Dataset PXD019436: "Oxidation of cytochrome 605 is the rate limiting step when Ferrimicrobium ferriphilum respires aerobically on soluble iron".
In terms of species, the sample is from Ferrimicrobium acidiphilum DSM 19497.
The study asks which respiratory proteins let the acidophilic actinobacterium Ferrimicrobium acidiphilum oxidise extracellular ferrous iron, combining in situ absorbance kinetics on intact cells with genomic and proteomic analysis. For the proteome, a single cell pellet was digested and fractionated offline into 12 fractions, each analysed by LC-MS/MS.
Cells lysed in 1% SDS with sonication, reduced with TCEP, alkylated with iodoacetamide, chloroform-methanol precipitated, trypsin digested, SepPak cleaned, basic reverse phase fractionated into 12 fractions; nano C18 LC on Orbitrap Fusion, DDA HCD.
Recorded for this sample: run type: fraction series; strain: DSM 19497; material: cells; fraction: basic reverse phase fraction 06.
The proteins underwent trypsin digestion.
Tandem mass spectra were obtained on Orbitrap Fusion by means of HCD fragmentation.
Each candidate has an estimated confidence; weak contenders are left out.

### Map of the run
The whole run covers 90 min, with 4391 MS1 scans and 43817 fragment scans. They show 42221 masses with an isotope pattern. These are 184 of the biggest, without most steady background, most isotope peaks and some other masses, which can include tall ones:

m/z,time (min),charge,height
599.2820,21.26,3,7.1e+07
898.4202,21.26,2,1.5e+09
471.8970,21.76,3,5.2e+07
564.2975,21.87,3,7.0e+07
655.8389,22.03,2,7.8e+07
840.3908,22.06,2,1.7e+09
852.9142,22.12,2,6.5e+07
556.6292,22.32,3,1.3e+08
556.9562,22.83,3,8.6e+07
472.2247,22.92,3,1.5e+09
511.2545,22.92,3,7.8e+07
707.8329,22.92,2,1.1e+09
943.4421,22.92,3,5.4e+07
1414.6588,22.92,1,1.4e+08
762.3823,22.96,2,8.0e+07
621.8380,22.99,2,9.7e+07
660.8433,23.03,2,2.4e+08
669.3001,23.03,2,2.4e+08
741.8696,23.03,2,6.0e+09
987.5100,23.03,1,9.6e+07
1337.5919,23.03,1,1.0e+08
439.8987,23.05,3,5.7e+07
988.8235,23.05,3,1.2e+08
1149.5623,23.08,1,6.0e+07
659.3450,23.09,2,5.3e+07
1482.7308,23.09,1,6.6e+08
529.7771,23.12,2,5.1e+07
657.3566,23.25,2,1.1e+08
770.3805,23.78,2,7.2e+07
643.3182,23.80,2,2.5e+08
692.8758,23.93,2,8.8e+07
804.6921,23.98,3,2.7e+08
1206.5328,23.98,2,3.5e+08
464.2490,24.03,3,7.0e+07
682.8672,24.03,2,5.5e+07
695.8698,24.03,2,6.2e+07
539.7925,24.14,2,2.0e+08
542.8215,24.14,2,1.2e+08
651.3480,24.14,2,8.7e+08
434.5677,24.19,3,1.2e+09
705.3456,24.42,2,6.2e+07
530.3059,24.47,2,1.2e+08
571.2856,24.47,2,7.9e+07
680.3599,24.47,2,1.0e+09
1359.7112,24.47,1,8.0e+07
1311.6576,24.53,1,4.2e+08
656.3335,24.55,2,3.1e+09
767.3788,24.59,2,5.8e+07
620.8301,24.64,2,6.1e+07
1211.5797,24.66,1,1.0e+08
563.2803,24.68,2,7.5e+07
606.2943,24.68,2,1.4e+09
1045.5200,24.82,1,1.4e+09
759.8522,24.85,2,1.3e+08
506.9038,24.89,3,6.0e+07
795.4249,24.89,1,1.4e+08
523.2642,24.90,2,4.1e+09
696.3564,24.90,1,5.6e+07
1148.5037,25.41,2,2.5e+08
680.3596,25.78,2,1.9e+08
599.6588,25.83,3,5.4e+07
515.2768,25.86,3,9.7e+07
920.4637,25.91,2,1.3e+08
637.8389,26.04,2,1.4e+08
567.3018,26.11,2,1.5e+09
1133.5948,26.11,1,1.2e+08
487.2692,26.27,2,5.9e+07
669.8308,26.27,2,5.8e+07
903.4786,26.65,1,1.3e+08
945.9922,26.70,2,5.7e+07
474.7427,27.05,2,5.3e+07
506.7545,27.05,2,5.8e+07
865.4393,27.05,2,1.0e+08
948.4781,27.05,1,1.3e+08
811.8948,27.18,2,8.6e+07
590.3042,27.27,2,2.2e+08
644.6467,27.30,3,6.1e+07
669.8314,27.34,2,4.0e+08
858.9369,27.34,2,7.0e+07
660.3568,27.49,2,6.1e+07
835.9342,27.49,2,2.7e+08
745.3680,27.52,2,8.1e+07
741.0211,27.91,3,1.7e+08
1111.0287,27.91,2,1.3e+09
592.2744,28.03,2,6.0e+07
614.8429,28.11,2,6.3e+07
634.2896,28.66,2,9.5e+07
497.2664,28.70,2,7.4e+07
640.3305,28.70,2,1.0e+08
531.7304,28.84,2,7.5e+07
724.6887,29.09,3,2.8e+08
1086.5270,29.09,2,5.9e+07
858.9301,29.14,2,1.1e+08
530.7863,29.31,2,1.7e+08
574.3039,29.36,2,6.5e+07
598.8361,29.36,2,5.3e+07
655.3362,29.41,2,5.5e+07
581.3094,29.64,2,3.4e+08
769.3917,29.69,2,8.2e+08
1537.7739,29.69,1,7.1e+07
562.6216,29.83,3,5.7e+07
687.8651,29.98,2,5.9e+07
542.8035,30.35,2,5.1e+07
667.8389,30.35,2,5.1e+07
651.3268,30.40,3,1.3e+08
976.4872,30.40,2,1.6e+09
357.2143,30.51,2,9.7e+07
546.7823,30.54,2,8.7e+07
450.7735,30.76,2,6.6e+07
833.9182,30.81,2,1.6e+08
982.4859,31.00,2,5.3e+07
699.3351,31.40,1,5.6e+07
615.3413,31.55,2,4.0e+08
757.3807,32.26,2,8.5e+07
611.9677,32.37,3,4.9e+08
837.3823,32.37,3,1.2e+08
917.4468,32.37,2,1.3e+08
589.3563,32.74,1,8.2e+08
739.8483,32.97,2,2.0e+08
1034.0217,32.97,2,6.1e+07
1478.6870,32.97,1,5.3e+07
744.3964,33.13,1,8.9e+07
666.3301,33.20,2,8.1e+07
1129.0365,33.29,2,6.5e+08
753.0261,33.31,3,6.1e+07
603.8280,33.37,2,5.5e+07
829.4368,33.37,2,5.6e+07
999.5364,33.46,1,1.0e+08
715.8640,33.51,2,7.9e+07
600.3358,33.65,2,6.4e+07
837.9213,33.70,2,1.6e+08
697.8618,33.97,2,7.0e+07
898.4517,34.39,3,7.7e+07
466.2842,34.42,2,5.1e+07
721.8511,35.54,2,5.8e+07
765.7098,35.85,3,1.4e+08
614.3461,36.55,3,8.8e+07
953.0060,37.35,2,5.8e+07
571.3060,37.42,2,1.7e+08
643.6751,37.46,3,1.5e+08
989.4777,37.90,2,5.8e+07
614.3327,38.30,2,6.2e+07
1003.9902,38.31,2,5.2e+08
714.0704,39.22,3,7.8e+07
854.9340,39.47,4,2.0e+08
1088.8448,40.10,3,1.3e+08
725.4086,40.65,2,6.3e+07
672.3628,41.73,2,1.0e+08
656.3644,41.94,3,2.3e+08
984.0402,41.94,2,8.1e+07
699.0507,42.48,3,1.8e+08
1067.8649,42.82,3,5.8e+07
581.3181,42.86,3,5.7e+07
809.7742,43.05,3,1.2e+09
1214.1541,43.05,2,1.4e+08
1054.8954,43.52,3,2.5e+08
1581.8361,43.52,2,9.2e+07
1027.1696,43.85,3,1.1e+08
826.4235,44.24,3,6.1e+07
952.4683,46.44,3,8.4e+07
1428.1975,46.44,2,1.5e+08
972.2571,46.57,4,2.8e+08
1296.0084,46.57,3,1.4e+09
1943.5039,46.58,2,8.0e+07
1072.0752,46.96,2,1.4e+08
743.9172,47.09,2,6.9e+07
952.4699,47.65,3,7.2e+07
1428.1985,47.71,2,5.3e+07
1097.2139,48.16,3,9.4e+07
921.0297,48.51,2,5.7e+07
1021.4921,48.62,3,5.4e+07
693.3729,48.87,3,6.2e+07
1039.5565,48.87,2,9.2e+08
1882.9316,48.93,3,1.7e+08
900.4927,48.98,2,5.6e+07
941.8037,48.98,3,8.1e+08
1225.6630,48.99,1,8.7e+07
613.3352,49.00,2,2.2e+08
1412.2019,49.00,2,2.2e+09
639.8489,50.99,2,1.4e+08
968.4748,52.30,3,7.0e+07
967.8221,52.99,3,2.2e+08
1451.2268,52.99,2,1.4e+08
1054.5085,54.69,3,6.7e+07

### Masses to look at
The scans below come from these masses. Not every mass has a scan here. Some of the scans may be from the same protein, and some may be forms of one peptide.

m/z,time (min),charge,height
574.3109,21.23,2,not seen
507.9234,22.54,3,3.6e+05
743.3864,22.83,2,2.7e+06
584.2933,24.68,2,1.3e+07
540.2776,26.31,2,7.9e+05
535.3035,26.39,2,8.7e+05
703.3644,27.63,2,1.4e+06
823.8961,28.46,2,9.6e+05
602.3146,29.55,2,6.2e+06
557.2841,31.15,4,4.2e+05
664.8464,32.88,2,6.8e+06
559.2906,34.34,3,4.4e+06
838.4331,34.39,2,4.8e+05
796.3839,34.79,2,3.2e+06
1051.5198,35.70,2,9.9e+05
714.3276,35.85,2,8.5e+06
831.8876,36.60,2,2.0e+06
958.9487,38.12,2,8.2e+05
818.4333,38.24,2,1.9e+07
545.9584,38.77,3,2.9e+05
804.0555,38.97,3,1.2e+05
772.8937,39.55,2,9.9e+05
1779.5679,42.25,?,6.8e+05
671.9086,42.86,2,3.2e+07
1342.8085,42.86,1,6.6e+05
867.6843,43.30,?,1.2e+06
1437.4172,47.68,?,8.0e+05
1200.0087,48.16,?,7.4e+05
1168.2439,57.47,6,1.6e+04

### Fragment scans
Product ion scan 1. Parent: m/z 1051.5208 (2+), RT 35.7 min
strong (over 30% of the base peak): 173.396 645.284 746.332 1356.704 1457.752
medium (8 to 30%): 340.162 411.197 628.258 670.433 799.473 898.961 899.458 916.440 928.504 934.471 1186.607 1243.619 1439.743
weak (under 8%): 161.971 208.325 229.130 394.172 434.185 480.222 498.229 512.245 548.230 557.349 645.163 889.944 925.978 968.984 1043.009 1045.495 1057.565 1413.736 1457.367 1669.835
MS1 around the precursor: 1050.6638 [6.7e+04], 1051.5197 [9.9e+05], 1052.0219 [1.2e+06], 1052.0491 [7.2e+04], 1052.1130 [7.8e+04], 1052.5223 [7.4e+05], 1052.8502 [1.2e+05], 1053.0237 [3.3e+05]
Assigned peaks:
int(PNQ)	340.16
int(PNQA)	411.20
y4	434.19
int(PNQAS)	498.23
y5	548.23
b5	557.35
y6-NH3	628.26
y6	645.28
b6	670.43
y7	746.33
b7	799.47
b16-H2O^2	889.94
b16^2	898.96
b16^2 13C	899.46
y9	916.44
b17-NH3^2	925.98
b8	928.50
b17^2	934.47
b18-H2O^2	968.98
prec-NH3^2	1043.01
y10	1045.50
b9	1057.57
b10	1186.61
b11	1243.62
b12	1356.70
b13-H2O	1439.74
b13	1457.75
Proposed sequence: KLAMLIEEEEGLTPNQASE (confidence 99%)
From: Anti-sigma factor RshA (rshA, A0A0D8FVJ3)

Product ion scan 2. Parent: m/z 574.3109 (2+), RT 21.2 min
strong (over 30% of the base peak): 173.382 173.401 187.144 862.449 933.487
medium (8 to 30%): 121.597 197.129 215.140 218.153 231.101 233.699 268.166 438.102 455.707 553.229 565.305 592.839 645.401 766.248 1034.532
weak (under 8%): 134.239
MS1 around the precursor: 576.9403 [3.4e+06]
Assigned peaks:
a2	187.14
b2-H2O	197.13
b2	215.14
y2	218.15
b3-H2O	268.17
prec-H2O^2	565.31
y7	645.40
y9	862.45
y10	933.49
y11	1034.53
Proposed sequence: LTAGC(+57.02)GATVVAK (confidence 90%)
From: Cysteine synthase (cysK1, A0A0D8FRU4)

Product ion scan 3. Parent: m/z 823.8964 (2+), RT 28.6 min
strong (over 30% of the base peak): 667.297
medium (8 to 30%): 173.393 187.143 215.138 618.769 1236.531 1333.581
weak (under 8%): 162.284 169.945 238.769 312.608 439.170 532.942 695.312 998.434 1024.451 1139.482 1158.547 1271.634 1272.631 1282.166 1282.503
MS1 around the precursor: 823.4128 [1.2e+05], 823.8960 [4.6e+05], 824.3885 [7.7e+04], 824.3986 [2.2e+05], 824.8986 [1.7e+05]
Assigned peaks:
a2	187.14
b2	215.14
y10^2	618.77
y11^2	667.30
y5	695.31
y8	1024.45
y9	1139.48
y10	1236.53
y11	1333.58
Proposed sequence: TIVPPN(+0.98)SNQPYEMR (confidence 85%)
From: Putative propionyl-CoA carboxylase beta chain 5 (accD52, A0A0D8FUH9)

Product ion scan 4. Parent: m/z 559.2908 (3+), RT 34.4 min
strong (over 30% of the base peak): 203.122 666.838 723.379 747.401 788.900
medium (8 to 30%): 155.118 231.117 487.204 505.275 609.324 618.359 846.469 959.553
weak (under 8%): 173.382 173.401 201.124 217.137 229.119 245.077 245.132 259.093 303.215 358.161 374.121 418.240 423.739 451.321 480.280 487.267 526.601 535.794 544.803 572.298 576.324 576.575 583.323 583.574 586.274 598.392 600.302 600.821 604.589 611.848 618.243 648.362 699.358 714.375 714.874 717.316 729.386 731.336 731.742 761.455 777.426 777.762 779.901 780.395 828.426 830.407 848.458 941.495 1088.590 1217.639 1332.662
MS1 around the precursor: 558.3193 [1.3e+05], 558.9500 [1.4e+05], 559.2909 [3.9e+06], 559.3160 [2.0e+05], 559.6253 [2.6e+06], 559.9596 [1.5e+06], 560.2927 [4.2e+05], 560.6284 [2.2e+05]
Assigned peaks:
int(LS)	201.12
a2	203.12
int(MI-CO)	217.14
int(ID)	229.12
b2	231.12
int(DE)	245.08
int(MI)	245.13
int(EE)	259.09
y2	303.22
int(IDE)	358.16
int(DEE)	374.12
y3	418.24
y7^2	423.74
y8^2	480.28
int(IDEE)	487.20
y4-H2O	487.27
y4	505.28
y9-H2O^2	535.79
y9^2	544.80
y10^2	609.32
y5	618.36
y11^2	666.84
y12-H2O^2	714.38
y12-H2O^2 13C	714.87
b6	717.32
y12^2	723.38
y6-H2O	729.39
y6	747.40
y13-H2O^2	779.90
y13^2	788.90
y7	846.47
y8	959.55
y9	1088.59
y10	1217.64
y11	1332.66
Proposed sequence: VMIDEELVELSDRK (confidence 99%)
From: UvrABC system protein A (uvrA, A0A0D8FX64)

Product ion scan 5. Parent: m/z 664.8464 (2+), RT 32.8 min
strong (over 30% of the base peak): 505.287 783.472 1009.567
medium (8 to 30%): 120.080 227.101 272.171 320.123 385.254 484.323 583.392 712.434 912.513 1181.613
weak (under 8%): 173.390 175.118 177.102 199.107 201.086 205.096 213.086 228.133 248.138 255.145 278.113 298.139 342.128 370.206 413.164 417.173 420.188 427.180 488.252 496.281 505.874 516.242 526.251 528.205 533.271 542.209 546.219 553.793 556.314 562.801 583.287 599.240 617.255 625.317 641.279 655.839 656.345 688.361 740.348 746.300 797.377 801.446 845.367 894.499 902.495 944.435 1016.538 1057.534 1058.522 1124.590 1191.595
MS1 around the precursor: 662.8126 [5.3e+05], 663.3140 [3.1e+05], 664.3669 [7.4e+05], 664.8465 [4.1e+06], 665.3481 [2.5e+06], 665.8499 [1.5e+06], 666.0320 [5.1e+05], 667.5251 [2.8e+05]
Assigned peaks:
F immonium	120.08
y1	175.12
a2	177.10
int(PE-CO)	199.11
int(EA)	201.09
b2	205.10
int(DP)	213.09
int(PE)	227.10
y2-NH3	255.15
y2	272.17
int(PEA)	298.14
b3	320.12
int(DPE)	342.13
y3	385.25
int(DPEA)	413.16
b4	417.17
int(PEAE)	427.18
y4	484.32
y9-H2O^2	496.28
y9^2	505.29
int(PEAEV)	526.25
b5-H2O	528.21
b5	546.22
y10-H2O^2	553.79
y10^2	562.80
y5	583.39
b6-H2O	599.24
b6	617.26
int(PEAEVV)	625.32
prec-H2O^2	655.84
prec-H2O^2 13C	656.35
y6	712.43
b7	746.30
y7	783.47
b8	845.37
y8-H2O	894.50
y8	912.51
b9	944.44
y9	1009.57
y10	1124.59
y11	1181.61
Proposed sequence: FGDPEAEVVLPR (confidence 99%)
From: Phosphoribosylamine--glycine ligase (purD, A0A0D8FVE0)

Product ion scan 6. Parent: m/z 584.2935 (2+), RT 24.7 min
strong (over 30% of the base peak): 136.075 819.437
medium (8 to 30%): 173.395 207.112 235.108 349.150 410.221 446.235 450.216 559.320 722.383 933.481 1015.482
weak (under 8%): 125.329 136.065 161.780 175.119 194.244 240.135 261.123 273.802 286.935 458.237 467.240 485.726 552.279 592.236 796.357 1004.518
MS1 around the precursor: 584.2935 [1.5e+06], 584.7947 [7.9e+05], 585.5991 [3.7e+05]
Assigned peaks:
Y immonium	136.08
y1	175.12
a2	207.11
b2	235.11
int(PY)	261.12
b3	349.15
y7^2	410.22
y4	446.24
y8-H2O^2	458.24
y8^2	467.24
y5	559.32
b5-NH3	592.24
y6	722.38
y7	819.44
y8	933.48
y9	1004.52
Proposed sequence: YANPYIAAER (confidence 99%)
From: Putative propionyl-CoA carboxylase beta chain 5 (accD52, A0A0D8FUH9)

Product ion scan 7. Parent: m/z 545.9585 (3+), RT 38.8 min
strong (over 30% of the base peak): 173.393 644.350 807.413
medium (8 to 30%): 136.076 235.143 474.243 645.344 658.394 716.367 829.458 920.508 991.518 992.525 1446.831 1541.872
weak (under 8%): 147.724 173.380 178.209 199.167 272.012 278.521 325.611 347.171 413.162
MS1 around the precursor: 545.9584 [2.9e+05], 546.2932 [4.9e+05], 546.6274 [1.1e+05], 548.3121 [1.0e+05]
Assigned peaks:
Y immonium	136.08
b4	347.17
y4	474.24
y6	644.35
b7	645.34
b8	716.37
y7	807.41
b9	829.46
y8	920.51
y9	991.52
b10	992.53
Proposed sequence: GAFAQAVALYVANGQR (confidence 90%)
From: Carnitine operon protein CaiE (caiE, A0A0D8FUE9)

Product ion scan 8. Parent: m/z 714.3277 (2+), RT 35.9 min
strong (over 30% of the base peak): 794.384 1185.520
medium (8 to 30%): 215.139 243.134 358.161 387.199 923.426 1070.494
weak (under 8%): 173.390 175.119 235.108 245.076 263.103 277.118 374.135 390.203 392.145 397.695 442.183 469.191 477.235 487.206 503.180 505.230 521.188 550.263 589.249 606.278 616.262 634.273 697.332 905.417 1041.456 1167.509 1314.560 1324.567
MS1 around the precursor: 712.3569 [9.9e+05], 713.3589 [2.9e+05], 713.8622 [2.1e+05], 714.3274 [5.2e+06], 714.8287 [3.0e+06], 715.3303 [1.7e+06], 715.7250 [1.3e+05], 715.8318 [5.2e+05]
Assigned peaks:
y1	175.12
a2	215.14
int(DF-CO)	235.11
b2	243.13
int(ED)	245.08
int(DF)	263.10
int(FE)	277.12
b3	358.16
int(EDF-H2O)	374.14
y3	387.20
int(EDF)	392.15
y6^2	397.70
a4	477.24
b4	505.23
int(EDFE)	521.19
y4	550.26
a5	606.28
b5-H2O	616.26
b5	634.27
y5	697.33
y6	794.38
y7-H2O	905.42
y7	923.43
b8	1041.46
y8	1070.49
y9-H2O	1167.51
y9	1185.52
y10	1314.56
Proposed sequence: LEDFEPFYPDR (confidence 99%)
From: Signal recognition particle protein (ffh, A0A0D8FVN2)

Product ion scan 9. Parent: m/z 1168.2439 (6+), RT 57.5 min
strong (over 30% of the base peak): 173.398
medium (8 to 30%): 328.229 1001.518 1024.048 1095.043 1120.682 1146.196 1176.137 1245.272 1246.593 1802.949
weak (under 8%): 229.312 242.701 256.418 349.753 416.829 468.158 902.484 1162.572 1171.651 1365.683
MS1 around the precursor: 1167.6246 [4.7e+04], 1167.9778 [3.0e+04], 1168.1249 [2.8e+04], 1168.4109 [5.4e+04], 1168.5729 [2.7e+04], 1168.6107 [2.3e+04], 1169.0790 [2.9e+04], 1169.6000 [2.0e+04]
Assigned peaks: no assignments
Proposed sequence: none found

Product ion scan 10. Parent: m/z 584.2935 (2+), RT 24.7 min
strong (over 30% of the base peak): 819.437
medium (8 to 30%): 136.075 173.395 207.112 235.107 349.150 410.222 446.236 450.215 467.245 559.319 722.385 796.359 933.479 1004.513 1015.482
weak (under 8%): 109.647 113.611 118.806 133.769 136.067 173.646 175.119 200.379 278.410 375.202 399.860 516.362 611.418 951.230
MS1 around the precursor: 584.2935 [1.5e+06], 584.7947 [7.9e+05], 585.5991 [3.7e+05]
The same precursor as scan 6 and at about the same time. The peaks in common include that scan's y4, y5, y6, y7, y7^2, y8, y8^2 and y9.
Assigned peaks:
Y immonium	136.08
y1	175.12
a2	207.11
b2	235.11
b3	349.15
y3	375.20
y7^2	410.22
y4	446.24
y8^2	467.25
y5	559.32
y6	722.39
y7	819.44
y8	933.48
y9	1004.51
Proposed sequence: YANPYIAAER (confidence 99%)
From: Putative propionyl-CoA carboxylase beta chain 5 (accD52, A0A0D8FUH9)

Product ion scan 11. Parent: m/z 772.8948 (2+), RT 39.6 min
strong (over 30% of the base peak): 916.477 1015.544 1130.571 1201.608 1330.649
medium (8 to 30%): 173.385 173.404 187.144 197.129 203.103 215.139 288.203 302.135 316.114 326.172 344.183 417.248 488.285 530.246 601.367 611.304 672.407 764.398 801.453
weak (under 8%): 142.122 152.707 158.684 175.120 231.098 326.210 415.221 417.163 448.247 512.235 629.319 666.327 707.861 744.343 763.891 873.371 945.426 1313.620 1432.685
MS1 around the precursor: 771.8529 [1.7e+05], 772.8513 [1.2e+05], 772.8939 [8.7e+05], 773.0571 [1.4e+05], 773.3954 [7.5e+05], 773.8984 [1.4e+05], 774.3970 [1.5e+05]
Assigned peaks:
y1	175.12
a2	187.14
b2-H2O	197.13
int(TQ(+0.98)-CO)	203.10
b2	215.14
int(TQ(+0.98))	231.10
y2	288.20
int(TQ(+0.98)A)	302.14
int(Q(+0.98)AD)	316.11
b3-H2O	326.17
b3	344.18
b4	415.22
int(TQ(+0.98)AD)	417.16
y3	417.25
y4	488.29
b5-H2O	512.24
b5	530.25
y5	601.37
b6-H2O	611.30
b6	629.32
y6	672.41
b7	744.34
prec-H2O^2	763.89
prec-H2O^2 13C	764.40
y7	801.45
y8	916.48
y9	1015.54
y10	1130.57
y11	1201.61
y12-NH3	1313.62
y12	1330.65
Proposed sequence: LTQ(+0.98)ADVDEALAEIR (confidence 99%)
From: Signal recognition particle protein (ffh, A0A0D8FVN2)

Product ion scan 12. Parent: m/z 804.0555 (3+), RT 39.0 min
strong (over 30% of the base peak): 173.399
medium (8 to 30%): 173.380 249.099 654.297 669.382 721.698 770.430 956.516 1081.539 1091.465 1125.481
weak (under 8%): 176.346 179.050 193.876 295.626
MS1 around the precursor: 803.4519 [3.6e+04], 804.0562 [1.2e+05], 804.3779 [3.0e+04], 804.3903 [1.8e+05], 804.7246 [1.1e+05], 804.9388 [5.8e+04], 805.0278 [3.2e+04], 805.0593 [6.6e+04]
Assigned peaks:
b2	249.10
b11^2	654.30
y5	669.38
y6	770.43
y7	956.52
y17^2	1081.54
Proposed sequence: (-17.03)-QHPVFSHFSEQFWTPHFIR (confidence 90%)
From: cAMP receptor protein (crp, A0A0D8FV56)

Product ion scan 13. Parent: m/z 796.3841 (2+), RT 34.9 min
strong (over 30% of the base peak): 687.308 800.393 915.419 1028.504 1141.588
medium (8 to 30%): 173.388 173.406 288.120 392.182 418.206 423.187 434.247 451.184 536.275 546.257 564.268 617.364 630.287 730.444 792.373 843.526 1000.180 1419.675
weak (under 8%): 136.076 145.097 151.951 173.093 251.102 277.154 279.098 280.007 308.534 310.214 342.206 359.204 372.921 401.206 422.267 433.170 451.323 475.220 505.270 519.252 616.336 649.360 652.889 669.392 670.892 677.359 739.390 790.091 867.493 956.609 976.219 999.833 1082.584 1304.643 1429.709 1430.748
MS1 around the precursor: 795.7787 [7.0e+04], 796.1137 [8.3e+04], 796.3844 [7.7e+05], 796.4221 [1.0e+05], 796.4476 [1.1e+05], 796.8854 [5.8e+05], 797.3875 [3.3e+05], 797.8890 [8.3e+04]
Assigned peaks:
Y immonium	136.08
a2	145.10
b2	173.09
int(DY-CO)	251.10
int(YL)	277.15
int(DY)	279.10
b3	288.12
int(LID)	342.21
int(DYL)	392.18
y4	418.21
a4	423.19
b4-H2O	433.17
b4	451.18
int(DYLI)	505.27
a5	536.28
b5-H2O	546.26
b5	564.27
y6	630.29
a6	649.36
b6	677.36
y7	687.31
b7	792.37
y8	800.39
y9	915.42
y10	1028.50
y11	1141.59
y12	1304.64
y13	1419.68
Proposed sequence: TADYLIDLGPDGGER (confidence 99%)
From: UvrABC system protein A (uvrA, A0A0D8FX64)

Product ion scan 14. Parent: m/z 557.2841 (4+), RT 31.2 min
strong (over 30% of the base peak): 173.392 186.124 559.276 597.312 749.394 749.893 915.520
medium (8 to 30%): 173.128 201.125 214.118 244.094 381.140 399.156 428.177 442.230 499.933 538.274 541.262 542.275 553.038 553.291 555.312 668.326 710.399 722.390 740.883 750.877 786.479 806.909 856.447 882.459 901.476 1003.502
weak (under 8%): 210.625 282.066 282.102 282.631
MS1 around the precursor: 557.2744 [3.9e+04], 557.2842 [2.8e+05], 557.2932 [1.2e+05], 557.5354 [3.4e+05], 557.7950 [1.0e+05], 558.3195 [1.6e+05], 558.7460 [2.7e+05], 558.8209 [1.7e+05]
Assigned peaks:
b2	244.09
b4-NH3	399.16
y12^3	499.93
y13^3	538.27
y5	597.31
b12-H2O^2	668.33
y6	710.40
y12-NH3^2	740.88
y12^2	749.39
y12^2 13C	749.89
y13^2	806.91
y14^2	856.45
Proposed sequence: QDATVVDPERIEYLN(+0.98)GHIR (confidence 85%)
From: Beta-glucosidase (bglB, A0A0D8FUW7)

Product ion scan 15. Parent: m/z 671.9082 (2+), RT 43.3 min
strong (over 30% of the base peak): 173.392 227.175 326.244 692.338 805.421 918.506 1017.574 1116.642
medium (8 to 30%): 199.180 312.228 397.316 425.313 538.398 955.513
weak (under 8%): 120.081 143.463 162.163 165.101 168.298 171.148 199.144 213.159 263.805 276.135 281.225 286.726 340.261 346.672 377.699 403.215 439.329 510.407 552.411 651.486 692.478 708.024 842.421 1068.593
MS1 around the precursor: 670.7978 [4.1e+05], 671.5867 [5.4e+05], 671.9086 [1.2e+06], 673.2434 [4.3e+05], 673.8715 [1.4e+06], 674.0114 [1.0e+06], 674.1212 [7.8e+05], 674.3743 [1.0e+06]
Assigned peaks:
F immonium	120.08
int(VV-CO)	171.15
int(VV)	199.14
a2	199.18
int(IV)	213.16
b2	227.18
int(IVV)	312.23
b3	326.24
y6^2	346.67
a4	397.32
y7^2	403.22
b4	425.31
b5	538.40
b6	651.49
y6	692.34
y7	805.42
y8	918.51
y9	1017.57
y10	1116.64
Proposed sequence: LIVVIIPSFGER (confidence 90%)
From: Cysteine synthase (cysK1, A0A0D8FRU4)

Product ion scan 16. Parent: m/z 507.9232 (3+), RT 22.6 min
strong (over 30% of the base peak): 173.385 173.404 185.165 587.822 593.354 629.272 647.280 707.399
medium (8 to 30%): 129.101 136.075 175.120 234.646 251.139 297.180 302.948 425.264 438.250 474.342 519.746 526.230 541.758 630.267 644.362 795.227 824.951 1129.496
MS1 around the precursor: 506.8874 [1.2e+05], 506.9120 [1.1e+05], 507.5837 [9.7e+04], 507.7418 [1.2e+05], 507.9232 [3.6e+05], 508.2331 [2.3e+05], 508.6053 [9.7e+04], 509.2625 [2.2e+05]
Assigned peaks:
y1	175.12
y5^2	297.18
y3	425.26
y8^2	438.25
y5	593.35
b5-H2O	629.27
b5	647.28
y6	707.40
Proposed sequence: QQFENPANPAIHR (confidence 90%)
From: Cysteine synthase (cysK1, A0A0D8FRU4)

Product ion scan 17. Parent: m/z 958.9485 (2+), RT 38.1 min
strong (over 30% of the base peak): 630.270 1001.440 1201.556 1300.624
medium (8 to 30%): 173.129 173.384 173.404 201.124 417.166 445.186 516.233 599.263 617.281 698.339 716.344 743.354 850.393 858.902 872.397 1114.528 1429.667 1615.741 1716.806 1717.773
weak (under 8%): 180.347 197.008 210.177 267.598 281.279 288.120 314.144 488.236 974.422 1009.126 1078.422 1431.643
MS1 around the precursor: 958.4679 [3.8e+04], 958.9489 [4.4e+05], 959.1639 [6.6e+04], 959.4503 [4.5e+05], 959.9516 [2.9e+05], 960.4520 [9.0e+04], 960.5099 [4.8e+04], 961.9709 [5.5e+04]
Assigned peaks:
a2	173.13
b2	201.12
int(TGE)	288.12
y3	314.14
int(TGEE)	417.17
y4	445.19
b5	488.24
y5	516.23
b6-H2O	599.26
b6	617.28
y7	630.27
b7-H2O	698.34
b7	716.34
y8	743.35
y17^2	858.90
y9	872.40
y10	1001.44
y11	1114.53
y12	1201.56
y13	1300.62
y14	1429.67
y16	1615.74
Proposed sequence: TVTGEEVSLEELGGAMSHA (confidence 99%)
From: Putative propionyl-CoA carboxylase beta chain 5 (accD52, A0A0D8FUH9)

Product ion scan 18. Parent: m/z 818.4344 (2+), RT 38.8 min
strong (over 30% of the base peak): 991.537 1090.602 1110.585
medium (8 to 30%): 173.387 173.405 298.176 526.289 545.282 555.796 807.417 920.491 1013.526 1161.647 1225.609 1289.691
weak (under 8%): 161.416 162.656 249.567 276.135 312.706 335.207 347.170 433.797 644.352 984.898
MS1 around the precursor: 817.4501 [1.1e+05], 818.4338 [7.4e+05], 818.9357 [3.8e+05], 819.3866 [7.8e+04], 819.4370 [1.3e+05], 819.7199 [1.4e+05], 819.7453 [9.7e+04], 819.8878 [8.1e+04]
Same neutral mass as scan 7, at another charge and at about the same time. Recurring here: scan 7's b4, y6, y7, y8 and y9.
Assigned peaks:
b3	276.14
b4	347.17
y5	545.28
y6	644.35
y7	807.42
y8	920.49
y9	991.54
y10	1090.60
y11	1161.65
y12	1289.69
Proposed sequence: GAFAQAVALYVANGQR (confidence 99%)
From: Carnitine operon protein CaiE (caiE, A0A0D8FUE9)
Likely also present: SPLIDPPEELIADAR (2+, m/z 818.43): b3 298.18, b5 526.29, y9 1013.53, y10 1110.59, y11 1225.61

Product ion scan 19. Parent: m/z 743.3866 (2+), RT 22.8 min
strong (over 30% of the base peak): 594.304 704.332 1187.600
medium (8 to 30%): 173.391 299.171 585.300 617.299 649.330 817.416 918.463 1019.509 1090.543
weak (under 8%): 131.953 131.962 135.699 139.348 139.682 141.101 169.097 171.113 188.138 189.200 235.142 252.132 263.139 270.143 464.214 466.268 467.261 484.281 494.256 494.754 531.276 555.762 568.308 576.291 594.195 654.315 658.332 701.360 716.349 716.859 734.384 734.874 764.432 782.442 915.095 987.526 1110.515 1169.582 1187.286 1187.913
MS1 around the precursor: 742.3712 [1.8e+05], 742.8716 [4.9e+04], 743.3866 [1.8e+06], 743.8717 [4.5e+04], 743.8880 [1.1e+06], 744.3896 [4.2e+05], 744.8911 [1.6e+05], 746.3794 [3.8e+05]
Assigned peaks:
int(PA-CO)	141.10
int(PA)	169.10
b2	171.11
int(PAT-H2O)	252.13
int(PAT)	270.14
b3	299.17
b5	467.26
b6	568.31
y12-H2O^2	585.30
y12^2	594.30
y6	617.30
y13-H2O^2	649.33
y13^2	658.33
y7	704.33
prec-H2O^2	734.38
prec-NH3^2	734.87
b8-H2O	764.43
b8	782.44
y8	817.42
y9	918.46
y10	1019.51
y11	1090.54
y12-H2O	1169.58
y12	1187.60
Proposed sequence: LGQPATTLSGGEAQR (confidence 99%)
From: UvrABC system protein A (uvrA, A0A0D8FX64)

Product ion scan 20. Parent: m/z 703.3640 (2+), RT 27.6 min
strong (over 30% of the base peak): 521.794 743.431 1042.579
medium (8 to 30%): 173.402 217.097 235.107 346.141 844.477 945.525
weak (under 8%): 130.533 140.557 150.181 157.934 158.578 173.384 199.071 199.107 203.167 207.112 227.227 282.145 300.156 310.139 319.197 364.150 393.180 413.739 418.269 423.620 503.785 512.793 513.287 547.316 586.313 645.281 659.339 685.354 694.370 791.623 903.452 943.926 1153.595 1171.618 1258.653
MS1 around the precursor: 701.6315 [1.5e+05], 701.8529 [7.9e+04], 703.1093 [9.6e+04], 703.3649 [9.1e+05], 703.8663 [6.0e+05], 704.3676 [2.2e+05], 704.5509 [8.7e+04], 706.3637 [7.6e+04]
Assigned peaks:
int(PT)	199.11
a2	207.11
b2-H2O	217.10
b2	235.11
int(PTT-H2O)	282.15
int(PTT)	300.16
y3	319.20
b3-H2O	346.14
b3	364.15
y8-H2O^2	413.74
y4	418.27
y10-H2O^2	512.79
y10^2	521.79
y11^2	586.31
b6-H2O	645.28
y7	743.43
y8	844.48
y9	945.53
y10	1042.58
y11	1171.62
y12	1258.65
Proposed sequence: FSEPTTPVEVATK (confidence 99%)
From: Signal recognition particle protein (ffh, A0A0D8FVN2)

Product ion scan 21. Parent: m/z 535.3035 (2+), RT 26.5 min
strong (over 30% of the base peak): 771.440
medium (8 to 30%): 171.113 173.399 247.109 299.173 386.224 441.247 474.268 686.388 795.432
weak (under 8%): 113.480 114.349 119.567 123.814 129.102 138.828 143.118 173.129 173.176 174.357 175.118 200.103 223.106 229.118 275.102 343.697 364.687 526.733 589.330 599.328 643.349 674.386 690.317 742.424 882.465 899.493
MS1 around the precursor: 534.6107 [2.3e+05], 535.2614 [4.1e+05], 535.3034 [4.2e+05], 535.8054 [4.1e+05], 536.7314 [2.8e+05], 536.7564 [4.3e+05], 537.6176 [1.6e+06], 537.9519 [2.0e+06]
Assigned peaks:
a2	143.12
b2	171.11
y1	175.12
int(AQ)	200.10
b3	299.17
y7^2	386.22
y8-H2O^2	441.25
y4	474.27
y6	674.39
y7	771.44
y8-NH3	882.47
y8	899.49
Proposed sequence: VAQPSIGELR (confidence 99%)
From: HTH-type transcriptional regulator McbR (mcbR3, A0A0D8FU66)

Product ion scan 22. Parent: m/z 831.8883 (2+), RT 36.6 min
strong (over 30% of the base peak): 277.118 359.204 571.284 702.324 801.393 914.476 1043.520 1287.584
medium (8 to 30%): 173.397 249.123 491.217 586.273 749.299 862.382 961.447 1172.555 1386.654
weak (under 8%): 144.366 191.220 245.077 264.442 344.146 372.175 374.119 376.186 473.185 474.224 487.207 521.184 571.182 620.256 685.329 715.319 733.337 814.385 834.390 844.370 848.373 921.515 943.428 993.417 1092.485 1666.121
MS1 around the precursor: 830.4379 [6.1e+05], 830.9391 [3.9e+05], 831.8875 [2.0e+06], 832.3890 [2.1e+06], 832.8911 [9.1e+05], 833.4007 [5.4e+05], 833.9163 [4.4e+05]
Assigned peaks:
int(DE)	245.08
a2	249.12
b2	277.12
int(EVD)	344.15
y3	359.20
int(EEL)	372.18
int(DEE)	374.12
b3	376.19
int(EVDE)	473.19
int(DEEL)	487.21
b4	491.22
y5	571.28
b5	620.26
y6	702.32
b6	749.30
y7	801.39
a7	834.39
b7-H2O	844.37
b7	862.38
y8	914.48
b8	961.45
y9	1043.52
b9	1092.49
y10	1172.56
y11	1287.58
y12	1386.65
Proposed sequence: FEVDEELVMPDPSR (confidence 99%)
From: UvrABC system protein A (uvrA, A0A0D8FX64)

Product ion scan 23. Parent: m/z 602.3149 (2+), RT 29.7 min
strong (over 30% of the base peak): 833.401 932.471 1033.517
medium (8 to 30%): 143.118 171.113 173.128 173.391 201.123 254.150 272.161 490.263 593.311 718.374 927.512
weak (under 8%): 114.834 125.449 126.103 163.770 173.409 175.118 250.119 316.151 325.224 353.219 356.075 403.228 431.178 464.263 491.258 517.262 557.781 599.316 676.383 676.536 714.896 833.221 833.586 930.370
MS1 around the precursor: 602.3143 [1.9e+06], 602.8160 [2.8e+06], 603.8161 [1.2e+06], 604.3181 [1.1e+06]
Assigned peaks:
a2	143.12
b2	171.11
int(VT-CO)	173.13
y1	175.12
int(VT)	201.12
b3-H2O	254.15
b3	272.16
int(TVD)	316.15
b4-H2O	353.22
y3	403.23
int(TVDD)	431.18
y4	490.26
y9^2	517.26
prec-H2O^2	593.31
y6	718.37
y7	833.40
y8	932.47
y9	1033.52
Proposed sequence: AVTVDDISIDR (confidence 99%)
From: UvrABC system protein A (uvrA, A0A0D8FX64)

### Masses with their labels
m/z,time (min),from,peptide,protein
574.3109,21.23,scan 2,LTAGC(+57.02)GATVVAK,cysK1
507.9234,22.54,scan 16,QQFENPANPAIHR,cysK1
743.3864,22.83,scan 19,LGQPATTLSGGEAQR,uvrA
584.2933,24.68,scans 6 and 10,YANPYIAAER,accD52
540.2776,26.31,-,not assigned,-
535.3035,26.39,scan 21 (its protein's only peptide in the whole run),VAQPSIGELR,mcbR3 (rests on one peptide)
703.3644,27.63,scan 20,FSEPTTPVEVATK,ffh
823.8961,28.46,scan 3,TIVPPN(+0.98)SNQPYEMR,accD52
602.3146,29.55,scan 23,AVTVDDISIDR,uvrA
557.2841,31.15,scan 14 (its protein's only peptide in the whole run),QDATVVDPERIEYLN(+0.98)GHIR,bglB (rests on one peptide)
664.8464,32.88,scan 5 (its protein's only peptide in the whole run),FGDPEAEVVLPR,purD (rests on one peptide)
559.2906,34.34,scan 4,VMIDEELVELSDRK,uvrA
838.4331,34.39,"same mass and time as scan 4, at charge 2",VMIDEELVELSDRK,uvrA
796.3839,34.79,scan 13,TADYLIDLGPDGGER,uvrA
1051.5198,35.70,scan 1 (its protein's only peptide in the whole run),KLAMLIEEEEGLTPNQASE,rshA (rests on one peptide)
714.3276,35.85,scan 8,LEDFEPFYPDR,ffh
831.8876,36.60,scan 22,FEVDEELVMPDPSR,uvrA
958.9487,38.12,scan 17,TVTGEEVSLEELGGAMSHA,accD52
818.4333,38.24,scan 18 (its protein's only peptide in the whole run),GAFAQAVALYVANGQR,caiE (rests on one peptide)
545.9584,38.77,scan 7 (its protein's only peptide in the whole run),GAFAQAVALYVANGQR,caiE (rests on one peptide)
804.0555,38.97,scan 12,(-17.03)-QHPVFSHFSEQFWTPHFIR,crp
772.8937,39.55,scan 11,LTQ(+0.98)ADVDEALAEIR,ffh
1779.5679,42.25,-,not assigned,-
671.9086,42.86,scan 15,LIVVIIPSFGER,cysK1
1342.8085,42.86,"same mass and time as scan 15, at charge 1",LIVVIIPSFGER,cysK1
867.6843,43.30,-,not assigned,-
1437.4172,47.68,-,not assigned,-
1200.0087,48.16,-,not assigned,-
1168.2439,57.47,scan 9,not assigned,-

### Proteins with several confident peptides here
- Scans 2, 15 and 16: 3 peptides of Cysteine synthase (cysK1, A0A0D8FRU4). These scans cover residues 22-33, 143-155 and 287-298 of its 310 residues.
- Scans 3, 6, 10 and 17: 3 peptides of Putative propionyl-CoA carboxylase beta chain 5 (accD52, A0A0D8FUH9). These scans cover residues 200-218, 271-284 and 465-474 of its 514 residues.
- Scans 4, 13, 19, 22 and 23: 5 peptides of UvrABC system protein A (uvrA, A0A0D8FX64). These scans cover residues 178-191, 292-305, 425-435, 826-840 and 900-914 of its 946 residues.
- Scans 8, 11 and 20: 3 peptides of Signal recognition particle protein (ffh, A0A0D8FVN2). These scans cover residues 22-35, 159-171 and 276-286 of its 444 residues.